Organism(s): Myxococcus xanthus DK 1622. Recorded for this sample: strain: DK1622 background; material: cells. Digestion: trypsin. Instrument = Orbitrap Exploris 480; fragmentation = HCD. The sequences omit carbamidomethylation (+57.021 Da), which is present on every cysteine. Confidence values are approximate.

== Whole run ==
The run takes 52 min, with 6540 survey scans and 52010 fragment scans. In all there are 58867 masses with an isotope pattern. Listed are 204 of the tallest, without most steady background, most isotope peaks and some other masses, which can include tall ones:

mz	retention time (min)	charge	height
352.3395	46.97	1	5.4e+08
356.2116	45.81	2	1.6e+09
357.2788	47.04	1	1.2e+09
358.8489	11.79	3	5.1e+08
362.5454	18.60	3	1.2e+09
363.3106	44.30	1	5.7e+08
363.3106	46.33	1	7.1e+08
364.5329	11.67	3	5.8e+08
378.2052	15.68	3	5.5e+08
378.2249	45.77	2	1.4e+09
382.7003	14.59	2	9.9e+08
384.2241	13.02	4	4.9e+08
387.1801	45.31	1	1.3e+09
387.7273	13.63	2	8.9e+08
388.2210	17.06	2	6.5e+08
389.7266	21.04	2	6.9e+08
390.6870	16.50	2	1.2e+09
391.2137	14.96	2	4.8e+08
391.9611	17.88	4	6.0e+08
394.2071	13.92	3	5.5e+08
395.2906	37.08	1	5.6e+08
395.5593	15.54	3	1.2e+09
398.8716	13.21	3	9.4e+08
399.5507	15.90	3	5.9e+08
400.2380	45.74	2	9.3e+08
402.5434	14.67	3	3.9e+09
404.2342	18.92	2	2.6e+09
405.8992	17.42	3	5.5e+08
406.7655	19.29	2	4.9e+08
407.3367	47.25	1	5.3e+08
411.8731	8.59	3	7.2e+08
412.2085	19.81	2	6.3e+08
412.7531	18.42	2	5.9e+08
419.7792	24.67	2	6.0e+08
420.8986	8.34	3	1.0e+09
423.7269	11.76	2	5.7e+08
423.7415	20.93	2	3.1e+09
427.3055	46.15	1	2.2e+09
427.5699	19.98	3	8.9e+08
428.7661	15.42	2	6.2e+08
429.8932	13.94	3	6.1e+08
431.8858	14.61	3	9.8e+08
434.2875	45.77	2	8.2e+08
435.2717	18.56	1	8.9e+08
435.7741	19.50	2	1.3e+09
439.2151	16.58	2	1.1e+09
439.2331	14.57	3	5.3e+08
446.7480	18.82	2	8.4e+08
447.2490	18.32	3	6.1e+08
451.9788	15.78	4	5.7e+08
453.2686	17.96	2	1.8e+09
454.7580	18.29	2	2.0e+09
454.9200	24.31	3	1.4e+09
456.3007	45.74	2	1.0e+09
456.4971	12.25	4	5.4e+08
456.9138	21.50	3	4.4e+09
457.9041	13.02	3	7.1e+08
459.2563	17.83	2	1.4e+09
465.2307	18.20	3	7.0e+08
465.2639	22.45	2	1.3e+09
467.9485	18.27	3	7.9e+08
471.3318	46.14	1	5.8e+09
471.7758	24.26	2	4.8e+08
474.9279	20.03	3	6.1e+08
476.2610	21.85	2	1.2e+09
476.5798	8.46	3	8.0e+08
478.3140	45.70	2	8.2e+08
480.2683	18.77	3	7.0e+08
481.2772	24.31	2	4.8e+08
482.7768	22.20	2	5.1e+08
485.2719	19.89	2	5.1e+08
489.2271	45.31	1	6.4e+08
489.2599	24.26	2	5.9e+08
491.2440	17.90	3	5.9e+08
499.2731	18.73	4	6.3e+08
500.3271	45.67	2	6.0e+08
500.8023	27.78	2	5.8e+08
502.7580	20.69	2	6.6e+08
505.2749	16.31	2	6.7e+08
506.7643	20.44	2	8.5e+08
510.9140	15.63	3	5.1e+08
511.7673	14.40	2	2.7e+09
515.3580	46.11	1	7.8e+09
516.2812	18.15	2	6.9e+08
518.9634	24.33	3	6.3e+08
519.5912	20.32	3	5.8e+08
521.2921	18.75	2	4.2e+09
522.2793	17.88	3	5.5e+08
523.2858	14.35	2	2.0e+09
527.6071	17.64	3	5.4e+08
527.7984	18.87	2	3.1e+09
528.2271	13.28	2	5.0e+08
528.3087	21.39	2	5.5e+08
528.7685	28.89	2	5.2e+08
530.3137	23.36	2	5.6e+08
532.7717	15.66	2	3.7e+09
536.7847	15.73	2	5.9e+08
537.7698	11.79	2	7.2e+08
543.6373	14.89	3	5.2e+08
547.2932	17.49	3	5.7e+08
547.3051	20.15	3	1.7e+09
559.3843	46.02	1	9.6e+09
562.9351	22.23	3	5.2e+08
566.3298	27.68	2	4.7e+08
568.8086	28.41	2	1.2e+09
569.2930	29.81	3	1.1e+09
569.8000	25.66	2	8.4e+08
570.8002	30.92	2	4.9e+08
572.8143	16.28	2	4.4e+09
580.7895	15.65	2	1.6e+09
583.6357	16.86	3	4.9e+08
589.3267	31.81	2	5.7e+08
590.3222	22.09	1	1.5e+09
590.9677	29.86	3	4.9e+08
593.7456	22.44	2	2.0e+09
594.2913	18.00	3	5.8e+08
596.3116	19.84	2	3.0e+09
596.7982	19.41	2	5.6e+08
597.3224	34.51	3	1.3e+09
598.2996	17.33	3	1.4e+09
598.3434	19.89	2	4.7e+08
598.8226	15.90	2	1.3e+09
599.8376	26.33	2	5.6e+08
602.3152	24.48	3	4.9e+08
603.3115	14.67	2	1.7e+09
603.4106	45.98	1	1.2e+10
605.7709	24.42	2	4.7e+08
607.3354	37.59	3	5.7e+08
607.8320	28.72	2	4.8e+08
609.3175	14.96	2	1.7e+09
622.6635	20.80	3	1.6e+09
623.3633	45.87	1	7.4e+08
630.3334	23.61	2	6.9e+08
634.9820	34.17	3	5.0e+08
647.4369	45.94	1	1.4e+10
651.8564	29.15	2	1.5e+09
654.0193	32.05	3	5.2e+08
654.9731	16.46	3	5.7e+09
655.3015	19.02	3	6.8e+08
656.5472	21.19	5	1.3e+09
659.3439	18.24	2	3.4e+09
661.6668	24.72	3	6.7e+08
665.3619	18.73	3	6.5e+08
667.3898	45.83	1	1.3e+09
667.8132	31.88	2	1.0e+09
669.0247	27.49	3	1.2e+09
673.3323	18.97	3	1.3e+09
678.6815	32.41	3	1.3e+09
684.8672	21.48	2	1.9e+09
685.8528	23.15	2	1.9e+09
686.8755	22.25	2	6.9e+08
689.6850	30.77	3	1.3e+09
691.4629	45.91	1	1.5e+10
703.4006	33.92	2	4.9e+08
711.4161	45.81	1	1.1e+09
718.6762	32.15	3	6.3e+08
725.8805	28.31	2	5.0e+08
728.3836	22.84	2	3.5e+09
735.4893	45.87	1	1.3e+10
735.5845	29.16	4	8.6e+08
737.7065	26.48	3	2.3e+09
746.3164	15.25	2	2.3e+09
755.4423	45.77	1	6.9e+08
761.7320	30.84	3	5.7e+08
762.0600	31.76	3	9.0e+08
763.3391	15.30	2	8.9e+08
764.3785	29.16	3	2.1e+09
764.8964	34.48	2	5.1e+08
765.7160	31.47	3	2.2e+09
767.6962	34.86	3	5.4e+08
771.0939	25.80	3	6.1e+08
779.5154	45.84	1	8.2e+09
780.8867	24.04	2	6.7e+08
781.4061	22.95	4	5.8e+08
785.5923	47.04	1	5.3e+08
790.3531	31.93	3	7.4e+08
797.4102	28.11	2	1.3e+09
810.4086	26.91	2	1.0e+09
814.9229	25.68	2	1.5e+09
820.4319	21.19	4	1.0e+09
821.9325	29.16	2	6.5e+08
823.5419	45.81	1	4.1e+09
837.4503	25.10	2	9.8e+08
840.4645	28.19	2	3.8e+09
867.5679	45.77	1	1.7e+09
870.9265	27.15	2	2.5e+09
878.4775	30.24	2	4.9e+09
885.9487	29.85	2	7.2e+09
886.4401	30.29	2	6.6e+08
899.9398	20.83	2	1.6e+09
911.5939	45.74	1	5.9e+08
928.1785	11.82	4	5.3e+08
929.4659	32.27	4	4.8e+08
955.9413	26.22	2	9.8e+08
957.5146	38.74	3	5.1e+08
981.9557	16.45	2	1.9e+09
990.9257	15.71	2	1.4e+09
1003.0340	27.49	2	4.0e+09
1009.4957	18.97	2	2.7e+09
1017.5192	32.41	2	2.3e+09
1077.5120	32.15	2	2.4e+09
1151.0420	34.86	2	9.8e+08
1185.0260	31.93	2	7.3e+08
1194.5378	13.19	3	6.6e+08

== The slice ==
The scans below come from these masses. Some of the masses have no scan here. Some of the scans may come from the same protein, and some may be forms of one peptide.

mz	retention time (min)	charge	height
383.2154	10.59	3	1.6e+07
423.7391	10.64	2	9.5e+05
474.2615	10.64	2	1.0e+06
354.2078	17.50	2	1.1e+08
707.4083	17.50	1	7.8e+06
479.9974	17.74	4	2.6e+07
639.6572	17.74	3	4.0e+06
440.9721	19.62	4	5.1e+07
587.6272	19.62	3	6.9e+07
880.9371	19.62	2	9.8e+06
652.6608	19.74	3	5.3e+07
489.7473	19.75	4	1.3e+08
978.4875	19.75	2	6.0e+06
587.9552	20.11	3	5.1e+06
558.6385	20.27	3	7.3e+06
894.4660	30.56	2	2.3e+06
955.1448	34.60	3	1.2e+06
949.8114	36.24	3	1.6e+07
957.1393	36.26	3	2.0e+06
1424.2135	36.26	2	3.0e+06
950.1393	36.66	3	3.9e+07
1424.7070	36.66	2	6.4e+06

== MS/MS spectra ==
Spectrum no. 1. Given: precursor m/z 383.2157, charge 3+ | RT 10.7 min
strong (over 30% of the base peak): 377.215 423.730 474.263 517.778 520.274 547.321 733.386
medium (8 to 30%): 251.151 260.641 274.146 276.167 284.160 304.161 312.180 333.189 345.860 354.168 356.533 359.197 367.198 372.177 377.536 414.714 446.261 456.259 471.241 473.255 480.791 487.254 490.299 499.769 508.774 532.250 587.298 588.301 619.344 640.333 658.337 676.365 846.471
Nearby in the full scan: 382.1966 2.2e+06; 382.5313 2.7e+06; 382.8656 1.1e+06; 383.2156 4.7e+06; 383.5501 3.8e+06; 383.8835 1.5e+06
Labelled peaks:
312.180,y2+
520.274,y4+
260.641,y4++
619.344,y5+
733.386,y6+
367.198,y6++
846.471,y7+
474.263,y8++
517.778,y9++
508.774,y9-H2O++
284.160,b3-H2O+
377.215,parent-H2O+++
Best hit: ISTLNVHAHR (prob. 99%)

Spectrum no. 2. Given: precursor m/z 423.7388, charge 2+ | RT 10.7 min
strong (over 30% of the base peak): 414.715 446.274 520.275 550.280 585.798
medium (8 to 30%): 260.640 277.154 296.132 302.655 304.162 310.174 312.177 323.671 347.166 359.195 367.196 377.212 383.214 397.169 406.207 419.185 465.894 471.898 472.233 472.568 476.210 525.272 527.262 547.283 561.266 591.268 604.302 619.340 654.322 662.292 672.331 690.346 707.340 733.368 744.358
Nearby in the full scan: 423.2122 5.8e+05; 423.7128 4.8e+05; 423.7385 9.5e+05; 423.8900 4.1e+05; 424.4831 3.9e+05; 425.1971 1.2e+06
Relative to scan 1, the neutral mass is about 301.16 Da lighter. Shared peaks include scan 1's y2+, y4+, y4++, y5+ and y6++.
Labelled peaks:
312.177,y2+
383.214,y3+
520.275,y4+
260.640,y4++
619.340,y5+
310.174,y5++
367.196,y6++
Best hit: LNVHAHR (prob. 99%)

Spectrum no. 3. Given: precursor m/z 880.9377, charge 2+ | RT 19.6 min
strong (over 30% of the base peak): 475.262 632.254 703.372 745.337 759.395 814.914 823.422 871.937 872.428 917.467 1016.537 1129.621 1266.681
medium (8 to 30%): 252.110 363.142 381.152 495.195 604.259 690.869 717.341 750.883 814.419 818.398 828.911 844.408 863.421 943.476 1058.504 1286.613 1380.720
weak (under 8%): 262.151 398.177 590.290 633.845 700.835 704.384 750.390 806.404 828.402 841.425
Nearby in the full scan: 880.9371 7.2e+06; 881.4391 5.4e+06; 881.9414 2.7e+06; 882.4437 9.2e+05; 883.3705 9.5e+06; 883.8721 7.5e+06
Labelled peaks:
262.151,y2+
475.262,y4+
590.290,y5+
703.372,y6+
818.398,y7+
917.467,y8+
1016.537,y9+
1129.621,y10+
1266.681,y11+
633.845,y11++
1380.720,y12+
690.869,y12++
759.395,y13++
823.422,y14++
381.152,b3+
495.195,b4+
632.254,b5+
745.337,b6+
844.408,b7+
943.476,b8+
1058.504,b9+
1286.613,b11+
700.835,b12++
750.390,y13-H2O++
750.883,y13-NH3++
814.419,y14-H2O++
814.914,y14-NH3++
363.142,b3-H2O+
604.259,a5+
717.341,a6+
871.937,parent-H2O++
872.428,parent-NH3++
252.110,internal HN
Best hit: DQHNHIVVDLDNVSR (prob. 99%)

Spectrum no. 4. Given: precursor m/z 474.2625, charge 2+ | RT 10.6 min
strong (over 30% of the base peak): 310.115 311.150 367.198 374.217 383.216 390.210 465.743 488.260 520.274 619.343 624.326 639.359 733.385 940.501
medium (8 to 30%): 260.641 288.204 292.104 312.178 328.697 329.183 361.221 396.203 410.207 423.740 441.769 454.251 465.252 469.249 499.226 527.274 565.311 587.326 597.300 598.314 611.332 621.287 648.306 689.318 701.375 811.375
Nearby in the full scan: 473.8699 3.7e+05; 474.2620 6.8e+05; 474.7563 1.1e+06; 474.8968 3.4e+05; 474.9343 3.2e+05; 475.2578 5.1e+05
Compared with scan 2, this peptide measures about 101.05 Da heavier. The two peak together, so the shorter may have broken off the longer in the ion source. Recurring here: scan 2's y2+, y3+, y4+, y4++, y5+ and y6++.
Labelled peaks:
312.178,y2+
383.216,y3+
520.274,y4+
260.641,y4++
619.343,y5+
733.385,y6+
367.198,y6++
423.740,y7++
329.183,b3+
565.311,b5+
Best hit: TLNVHAHR (prob. 99%)

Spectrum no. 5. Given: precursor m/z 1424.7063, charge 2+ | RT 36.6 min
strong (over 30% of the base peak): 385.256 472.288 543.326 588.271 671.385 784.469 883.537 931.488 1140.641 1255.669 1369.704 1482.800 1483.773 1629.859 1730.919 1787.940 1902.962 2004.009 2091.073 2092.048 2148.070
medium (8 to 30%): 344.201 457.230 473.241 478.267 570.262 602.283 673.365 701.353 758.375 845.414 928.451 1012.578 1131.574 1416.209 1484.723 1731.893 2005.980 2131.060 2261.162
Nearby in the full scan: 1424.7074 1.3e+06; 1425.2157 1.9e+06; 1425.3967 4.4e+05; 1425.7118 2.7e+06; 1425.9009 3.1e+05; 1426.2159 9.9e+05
Labelled peaks:
385.256,y3+
472.288,y4+
543.326,y5+
671.385,y6+
784.469,y7+
883.537,y8+
1012.578,y9+
1140.641,y10+
1255.669,y11+
1369.704,y12+
1482.800,y13+
1629.859,y14+
1730.919,y15+
1787.940,y16+
1902.962,y17+
2004.009,y18+
2148.070,y20+
2261.162,y21+
344.201,b3+
473.241,b4+
588.271,b5+
701.353,b6+
758.375,b7+
845.414,b8+
2131.060,y20-NH3+
570.262,b5-H2O+
928.451,b9-H2O+
1416.209,parent-NH3++
457.230,internal LVED
Best hit: MLVEDLGSTN(deam)GTFLNDQEVLQASPLR (prob. 98%)

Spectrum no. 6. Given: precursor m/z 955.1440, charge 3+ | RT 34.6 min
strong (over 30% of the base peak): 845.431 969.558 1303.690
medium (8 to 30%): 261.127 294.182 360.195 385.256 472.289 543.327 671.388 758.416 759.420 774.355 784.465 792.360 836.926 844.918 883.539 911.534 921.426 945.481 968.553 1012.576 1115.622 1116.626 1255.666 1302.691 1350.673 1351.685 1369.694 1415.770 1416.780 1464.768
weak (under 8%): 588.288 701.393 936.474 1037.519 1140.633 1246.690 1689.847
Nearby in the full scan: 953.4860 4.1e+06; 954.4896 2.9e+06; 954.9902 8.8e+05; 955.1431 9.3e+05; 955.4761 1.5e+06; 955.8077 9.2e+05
Relative to scan 5, this peptide measures about 15.01 Da heavier. The peaks in common include that scan's y5+, y6+, y7+, y8+, y9+, y10+, y11+ and y12+.
Labelled peaks:
385.256,y3+
472.289,y4+
543.327,y5+
671.388,y6+
784.465,y7+
883.539,y8+
1012.576,y9+
1140.633,y10+
1255.666,y11+
1369.694,y12+
261.127,b2+
360.195,b3+
774.355,b7+
1351.685,y12-H2O+
1464.768,y13-H2O+
Best hit: M(ox)LVEDLGSTNGTFLNDQEVLQASPLR (prob. 99%)

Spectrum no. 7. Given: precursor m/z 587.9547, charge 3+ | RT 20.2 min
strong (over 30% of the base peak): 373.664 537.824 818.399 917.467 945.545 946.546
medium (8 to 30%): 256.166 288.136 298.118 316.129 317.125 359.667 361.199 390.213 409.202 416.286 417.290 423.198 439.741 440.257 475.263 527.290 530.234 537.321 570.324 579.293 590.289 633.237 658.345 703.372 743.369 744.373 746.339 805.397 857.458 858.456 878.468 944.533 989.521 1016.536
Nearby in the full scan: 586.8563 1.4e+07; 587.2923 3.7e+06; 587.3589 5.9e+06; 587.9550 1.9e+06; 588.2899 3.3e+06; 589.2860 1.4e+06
Against scan 3, this peptide measures about 0.98 Da heavier. Shared peaks include that scan's y4+, y5+, y6+, y7+, y8+ and y9+. Shifted by that mass: scan 3's b5+ to 633.237.
Labelled peaks:
475.263,y4+
590.289,y5+
703.372,y6+
818.399,y7+
917.467,y8+
1016.536,y9+
633.237,b5+
317.125,b5++
373.664,b6++
423.198,b7++
Best hit: DQHN(deam)HIVVDLDNVSR (prob. 80%) / DQ(deam)HNHIVVDLDNVSR (prob. 10%)
Too few site-determining ions to place the modification firmly.

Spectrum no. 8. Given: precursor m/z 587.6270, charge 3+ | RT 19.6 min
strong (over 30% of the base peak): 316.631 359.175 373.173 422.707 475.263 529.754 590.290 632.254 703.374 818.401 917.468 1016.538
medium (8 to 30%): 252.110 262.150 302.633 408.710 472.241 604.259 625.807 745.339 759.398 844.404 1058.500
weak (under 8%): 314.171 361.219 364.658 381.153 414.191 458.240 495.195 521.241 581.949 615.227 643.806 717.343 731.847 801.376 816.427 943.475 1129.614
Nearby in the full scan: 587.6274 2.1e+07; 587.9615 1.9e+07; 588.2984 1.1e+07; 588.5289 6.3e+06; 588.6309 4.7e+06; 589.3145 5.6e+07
The same neutral mass as scan 3, at another charge and at about the same time. The peaks in common include scan 3's y4+, y5+, y6+, y7+, y8+, y9+, y10+ and y13++.
Labelled peaks:
262.150,y2+
361.219,y3+
475.263,y4+
590.290,y5+
703.374,y6+
818.401,y7+
917.468,y8+
1016.538,y9+
1129.614,y10+
759.398,y13++
381.153,b3+
495.195,b4+
632.254,b5+
316.631,b5++
745.339,b6+
373.173,b6++
844.404,b7+
422.707,b7++
943.475,b8+
472.241,b8++
1058.500,b9+
529.754,b9++
643.806,b11++
458.240,y4-NH3+
801.376,y7-NH3+
615.227,b5-NH3+
364.658,b6-NH3++
414.191,b7-NH3++
521.241,b9-NH3++
604.259,a5+
717.343,a6+
581.949,parent-NH3+++
252.110,internal HN
314.171,internal VVD
Best hit: DQHNHIVVDLDNVSR (prob. 99%)

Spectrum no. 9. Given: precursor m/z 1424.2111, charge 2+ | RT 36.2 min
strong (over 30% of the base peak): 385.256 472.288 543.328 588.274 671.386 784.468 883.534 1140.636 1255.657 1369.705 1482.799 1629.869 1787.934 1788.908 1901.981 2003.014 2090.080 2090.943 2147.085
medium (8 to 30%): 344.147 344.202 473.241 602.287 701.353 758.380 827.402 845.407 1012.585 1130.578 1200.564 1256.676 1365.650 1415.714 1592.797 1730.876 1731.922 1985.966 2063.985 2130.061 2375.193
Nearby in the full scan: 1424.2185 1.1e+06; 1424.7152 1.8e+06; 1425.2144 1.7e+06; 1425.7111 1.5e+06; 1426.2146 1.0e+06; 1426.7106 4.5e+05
Against scan 5, this peptide measures about 0.99 Da lighter. Recurring here: that scan's y8+, y9+, y10+, y11+, y12+, y13+, y14+ and y16+. Moved by the same mass: that scan's y17+ to 1901.981, y18+ to 2003.014, y20+ to 2147.085.
Labelled peaks:
385.256,y3+
472.288,y4+
543.328,y5+
671.386,y6+
784.468,y7+
883.534,y8+
1012.585,y9+
1140.636,y10+
1255.657,y11+
1369.705,y12+
1482.799,y13+
1629.869,y14+
1787.934,y16+
1901.981,y17+
2003.014,y18+
2090.080,y19+
2147.085,y20+
1130.578,y21++
2375.193,y22+
344.202,b3+
473.241,b4+
588.274,b5+
701.353,b6+
758.380,b7+
845.407,b8+
1365.650,b13+
2063.985,b19+
1985.966,y18-NH3+
2130.061,y20-NH3+
827.402,b8-H2O+
1200.564,b12-H2O+
1415.714,parent-NH3++
344.147,internal VED
Best hit: MLVEDLGSTNGTFLNDQEVLQASPLR (prob. 99%)

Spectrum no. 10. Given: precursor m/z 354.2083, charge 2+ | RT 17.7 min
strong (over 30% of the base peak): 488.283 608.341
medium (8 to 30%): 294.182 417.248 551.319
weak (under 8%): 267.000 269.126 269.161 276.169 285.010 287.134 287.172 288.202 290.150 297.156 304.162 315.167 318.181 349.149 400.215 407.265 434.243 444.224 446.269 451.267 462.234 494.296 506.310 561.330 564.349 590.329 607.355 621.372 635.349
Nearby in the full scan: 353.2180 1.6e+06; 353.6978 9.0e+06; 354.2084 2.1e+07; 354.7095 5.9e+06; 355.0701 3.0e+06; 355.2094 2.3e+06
Labelled peaks:
294.182,y2+
407.265,y3+
494.296,y4+
551.319,y5+
608.341,y6+
276.169,y2-H2O+
590.329,y6-H2O+
315.167,internal GGSI
Best hit: VGGSIFK (prob. 99%)

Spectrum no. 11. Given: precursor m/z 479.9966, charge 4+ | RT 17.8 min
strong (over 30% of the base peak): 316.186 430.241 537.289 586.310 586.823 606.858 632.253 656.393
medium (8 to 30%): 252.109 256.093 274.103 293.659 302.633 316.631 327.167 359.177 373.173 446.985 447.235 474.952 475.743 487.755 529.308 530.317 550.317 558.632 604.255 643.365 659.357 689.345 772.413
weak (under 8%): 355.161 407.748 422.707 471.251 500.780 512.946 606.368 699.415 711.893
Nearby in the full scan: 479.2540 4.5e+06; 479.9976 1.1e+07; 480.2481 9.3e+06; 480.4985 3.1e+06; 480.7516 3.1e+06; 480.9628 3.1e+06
Relative to scan 8, this peptide measures about 156.10 Da heavier. Recurring here: that scan's b5+, b5++, b6++ and b7++.
Labelled peaks:
316.186,y5++
430.241,y7++
487.755,y8++
537.289,y9++
586.823,y10++
643.365,y11++
711.893,y12++
512.946,y13+++
558.632,y14+++
632.253,b5+
316.631,b5++
373.173,b6++
422.707,b7++
604.255,a5+
475.743,parent-NH3++++
252.109,internal HN
Best hit: DQHNHIVVDLDNVSRR (prob. 99%)

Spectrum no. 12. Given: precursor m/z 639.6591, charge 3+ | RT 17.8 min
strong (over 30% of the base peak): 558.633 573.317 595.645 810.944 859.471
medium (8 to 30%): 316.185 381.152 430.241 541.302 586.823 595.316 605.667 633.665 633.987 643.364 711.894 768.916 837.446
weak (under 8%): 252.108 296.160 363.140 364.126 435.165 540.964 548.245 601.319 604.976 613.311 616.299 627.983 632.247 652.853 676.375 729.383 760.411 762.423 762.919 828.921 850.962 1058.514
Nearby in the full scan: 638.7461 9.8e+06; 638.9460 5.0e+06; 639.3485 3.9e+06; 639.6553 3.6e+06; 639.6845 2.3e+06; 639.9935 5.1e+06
Same neutral mass as scan 11, at another charge and at about the same time. The peaks in common include that scan's y5++, y7++, y10++, y11++, y12++ and y14+++.
Labelled peaks:
316.185,y5++
859.471,y7+
430.241,y7++
586.823,y10++
643.364,y11++
711.894,y12++
768.916,y13++
837.446,y14++
558.633,y14+++
601.319,y15+++
381.152,b3+
363.140,b3-H2O+
364.126,b3-NH3+
633.987,parent-NH3+++
252.108,internal HN
Best hit: DQHNHIVVDLDNVSRR (prob. 90%)

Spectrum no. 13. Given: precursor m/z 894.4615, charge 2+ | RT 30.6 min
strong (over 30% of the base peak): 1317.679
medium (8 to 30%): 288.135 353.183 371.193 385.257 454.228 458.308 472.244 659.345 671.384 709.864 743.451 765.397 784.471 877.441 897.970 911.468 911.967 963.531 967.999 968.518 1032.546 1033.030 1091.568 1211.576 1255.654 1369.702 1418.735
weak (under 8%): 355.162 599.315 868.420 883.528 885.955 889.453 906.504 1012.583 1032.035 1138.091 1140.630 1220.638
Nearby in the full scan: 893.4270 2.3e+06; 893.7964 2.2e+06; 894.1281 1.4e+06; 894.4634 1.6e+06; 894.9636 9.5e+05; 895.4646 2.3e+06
Against scan 9, this peptide measures about 1059.50 Da lighter. Recurring here: scan 9's y3+, y6+, y7+, y8+, y9+, y10+, y11+ and y12+.
Labelled peaks:
385.257,y3+
671.384,y6+
784.471,y7+
883.528,y8+
1012.583,y9+
1140.630,y10+
1255.654,y11+
1369.702,y12+
288.135,b3-H2O+
885.955,parent-NH3++
Best hit: GTFLNDQEVLQASPLR (prob. 90%)

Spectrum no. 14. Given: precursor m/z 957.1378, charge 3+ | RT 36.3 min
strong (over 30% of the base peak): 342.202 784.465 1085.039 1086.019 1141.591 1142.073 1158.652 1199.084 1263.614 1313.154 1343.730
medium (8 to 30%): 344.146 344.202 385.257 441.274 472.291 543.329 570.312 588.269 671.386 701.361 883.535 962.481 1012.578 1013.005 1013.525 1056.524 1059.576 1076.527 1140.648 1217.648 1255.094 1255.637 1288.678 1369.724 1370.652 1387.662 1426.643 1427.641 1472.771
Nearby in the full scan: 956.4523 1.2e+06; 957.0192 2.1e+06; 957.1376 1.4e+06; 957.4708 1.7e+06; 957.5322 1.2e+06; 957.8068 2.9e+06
Against scan 9, this peptide measures about 21.98 Da heavier. Recurring here: that scan's y3+, y4+, y5+, y6+, y7+, y8+, y9+ and y10+. Moved by the same mass, divided by the ion's charge: scan 9's y21++ to 1141.591.
Labelled peaks:
385.257,y3+
472.291,y4+
543.329,y5+
671.386,y6+
784.465,y7+
883.535,y8+
1012.578,y9+
1140.648,y10+
962.481,y17++
1013.005,y18++
1056.524,y19++
1085.039,y20++
1141.591,y21++
1199.084,y22++
1263.614,y23++
1313.154,y24++
344.202,b3+
588.269,b5+
701.361,b6+
1076.527,y20-NH3++
1255.094,y23-NH3++
342.202,internal LVE
344.146,internal VED
Best hit: MLVEDLGSTNGTFLNDQEVLQASPLR with a sodium ion in place of a proton (+21.982 Da); the site is not settled (prob. 90%)

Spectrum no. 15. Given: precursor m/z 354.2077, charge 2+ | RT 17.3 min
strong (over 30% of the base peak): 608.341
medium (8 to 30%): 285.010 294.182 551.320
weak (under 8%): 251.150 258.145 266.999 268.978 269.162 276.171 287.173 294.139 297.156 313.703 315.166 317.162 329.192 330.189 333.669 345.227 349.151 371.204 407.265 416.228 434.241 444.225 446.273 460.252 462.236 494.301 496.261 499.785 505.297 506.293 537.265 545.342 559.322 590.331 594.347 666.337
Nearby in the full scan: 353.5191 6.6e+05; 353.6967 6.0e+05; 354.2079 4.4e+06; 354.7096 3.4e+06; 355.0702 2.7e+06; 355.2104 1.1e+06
Same precursor as scan 10 and at about the same time. Recurring here: that scan's y2+, y3+, y4+, y5+ and y6+.
Labelled peaks:
294.182,y2+
407.265,y3+
494.301,y4+
551.320,y5+
608.341,y6+
276.171,y2-H2O+
590.331,y6-H2O+
258.145,internal GSI
315.166,internal GGSI
Best hit: VGGSIFK (prob. 99%)

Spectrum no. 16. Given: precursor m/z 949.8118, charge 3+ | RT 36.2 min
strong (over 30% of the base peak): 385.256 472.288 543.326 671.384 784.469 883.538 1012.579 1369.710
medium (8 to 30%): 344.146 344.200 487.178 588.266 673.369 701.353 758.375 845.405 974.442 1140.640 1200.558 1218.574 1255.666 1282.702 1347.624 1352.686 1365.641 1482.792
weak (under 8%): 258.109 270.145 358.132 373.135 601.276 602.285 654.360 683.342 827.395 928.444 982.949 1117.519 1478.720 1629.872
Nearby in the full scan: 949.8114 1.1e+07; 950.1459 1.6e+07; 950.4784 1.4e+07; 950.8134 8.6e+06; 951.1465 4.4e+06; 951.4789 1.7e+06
The same neutral mass as scan 9, in a different charge state and at about the same time. Recurring here: that scan's y7+, y8+, y9+, y10+, y11+, y12+, y13+ and y14+.
Labelled peaks:
385.256,y3+
472.288,y4+
543.326,y5+
671.384,y6+
784.469,y7+
883.538,y8+
1012.579,y9+
1140.640,y10+
1255.666,y11+
1369.710,y12+
1482.792,y13+
1629.872,y14+
344.200,b3+
588.266,b5+
701.353,b6+
758.375,b7+
845.405,b8+
1117.519,b11+
1218.574,b12+
1365.641,b13+
1478.720,b14+
654.360,y6-NH3+
1352.686,y12-NH3+
683.342,b6-H2O+
827.395,b8-H2O+
928.444,b9-H2O+
1200.558,b12-H2O+
1347.624,b13-H2O+
258.109,internal QE
344.146,internal VED
373.135,internal DQE
487.178,internal NDQE
Best hit: MLVEDLGSTNGTFLNDQEVLQASPLR (prob. 99%)

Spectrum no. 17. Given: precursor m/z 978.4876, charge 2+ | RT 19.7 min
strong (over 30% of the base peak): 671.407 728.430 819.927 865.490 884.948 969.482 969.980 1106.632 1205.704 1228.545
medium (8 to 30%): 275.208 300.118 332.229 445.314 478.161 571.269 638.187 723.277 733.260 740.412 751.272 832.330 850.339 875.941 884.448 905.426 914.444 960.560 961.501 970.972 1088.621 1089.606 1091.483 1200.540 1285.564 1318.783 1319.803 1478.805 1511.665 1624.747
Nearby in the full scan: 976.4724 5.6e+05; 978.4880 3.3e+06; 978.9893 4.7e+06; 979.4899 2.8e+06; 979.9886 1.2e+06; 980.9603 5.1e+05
Labelled peaks:
275.208,y2+
332.229,y3+
445.314,y4+
671.407,y6+
728.430,y7+
865.490,y8+
1106.632,y10+
1205.704,y11+
1318.783,y12+
1478.805,y13+
819.927,y14++
884.448,y15++
478.161,b4+
638.187,b5+
751.272,b6+
850.339,b7+
1091.483,b9+
1228.545,b10+
1285.564,b11+
1511.665,b13+
1624.747,b14+
905.426,b16++
960.560,y9-H2O+
1088.621,y10-H2O+
1089.606,y10-NH3+
875.941,y15-NH3++
300.118,b3-H2O+
733.260,b6-H2O+
832.330,b7-H2O+
723.277,a6+
969.482,parent-H2O++
969.980,parent-NH3++
884.948,y15++ isotope
Best hit: STECCLVQIHGPELGKK (prob. 99%)

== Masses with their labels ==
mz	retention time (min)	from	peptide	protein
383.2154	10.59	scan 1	ISTLNVHAHR	diguanylate cyclase (Q1DC46)
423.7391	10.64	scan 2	LNVHAHR	diguanylate cyclase (Q1DC46)
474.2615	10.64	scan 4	TLNVHAHR	diguanylate cyclase (Q1DC46)
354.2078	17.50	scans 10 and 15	VGGSIFK	diguanylate cyclase (Q1DC46)
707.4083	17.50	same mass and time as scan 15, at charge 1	VGGSIFK	diguanylate cyclase (Q1DC46)
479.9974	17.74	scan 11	DQHNHIVVDLDNVSRR	diguanylate cyclase (Q1DC46)
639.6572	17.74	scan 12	DQHNHIVVDLDNVSRR	diguanylate cyclase (Q1DC46)
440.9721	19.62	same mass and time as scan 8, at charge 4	DQHNHIVVDLDNVSR	diguanylate cyclase (Q1DC46)
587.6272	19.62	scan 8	DQHNHIVVDLDNVSR	diguanylate cyclase (Q1DC46)
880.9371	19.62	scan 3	DQHNHIVVDLDNVSR	diguanylate cyclase (Q1DC46)
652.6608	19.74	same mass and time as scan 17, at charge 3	STECCLVQIHGPELGKK	diguanylate cyclase (Q1DC46)
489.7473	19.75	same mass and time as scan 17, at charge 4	STECCLVQIHGPELGKK	diguanylate cyclase (Q1DC46)
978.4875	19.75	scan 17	STECCLVQIHGPELGKK	diguanylate cyclase (Q1DC46)
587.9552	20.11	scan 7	DQHN(deam)HIVVDLDNVSR (site uncertain)	diguanylate cyclase (Q1DC46)
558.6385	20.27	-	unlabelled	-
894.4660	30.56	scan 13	GTFLNDQEVLQASPLR	diguanylate cyclase (Q1DC46)
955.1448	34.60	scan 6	M(ox)LVEDLGSTNGTFLNDQEVLQASPLR	diguanylate cyclase (Q1DC46)
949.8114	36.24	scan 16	MLVEDLGSTNGTFLNDQEVLQASPLR	diguanylate cyclase (Q1DC46)
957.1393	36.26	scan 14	MLVEDLGSTNGTFLNDQEVLQASPLR plus a sodium ion in place of a proton (+21.982 Da), site not determined	diguanylate cyclase (Q1DC46)
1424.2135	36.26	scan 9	MLVEDLGSTNGTFLNDQEVLQASPLR	diguanylate cyclase (Q1DC46)
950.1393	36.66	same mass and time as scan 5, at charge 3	MLVEDLGSTN(deam)GTFLNDQEVLQASPLR	diguanylate cyclase (Q1DC46)
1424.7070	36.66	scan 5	MLVEDLGSTN(deam)GTFLNDQEVLQASPLR	diguanylate cyclase (Q1DC46)

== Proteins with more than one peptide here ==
- Scans 1, 2, 3, 4, 5, 6, 7, 8, 9, 10, 11, 12, 13, 14, 15, 16 and 17: 9 peptides of diguanylate cyclase (MXAN_1525, Q1DC46). These scans cover residues 72-98, 111-126, 137-162 and 169-175 of its 354 residues.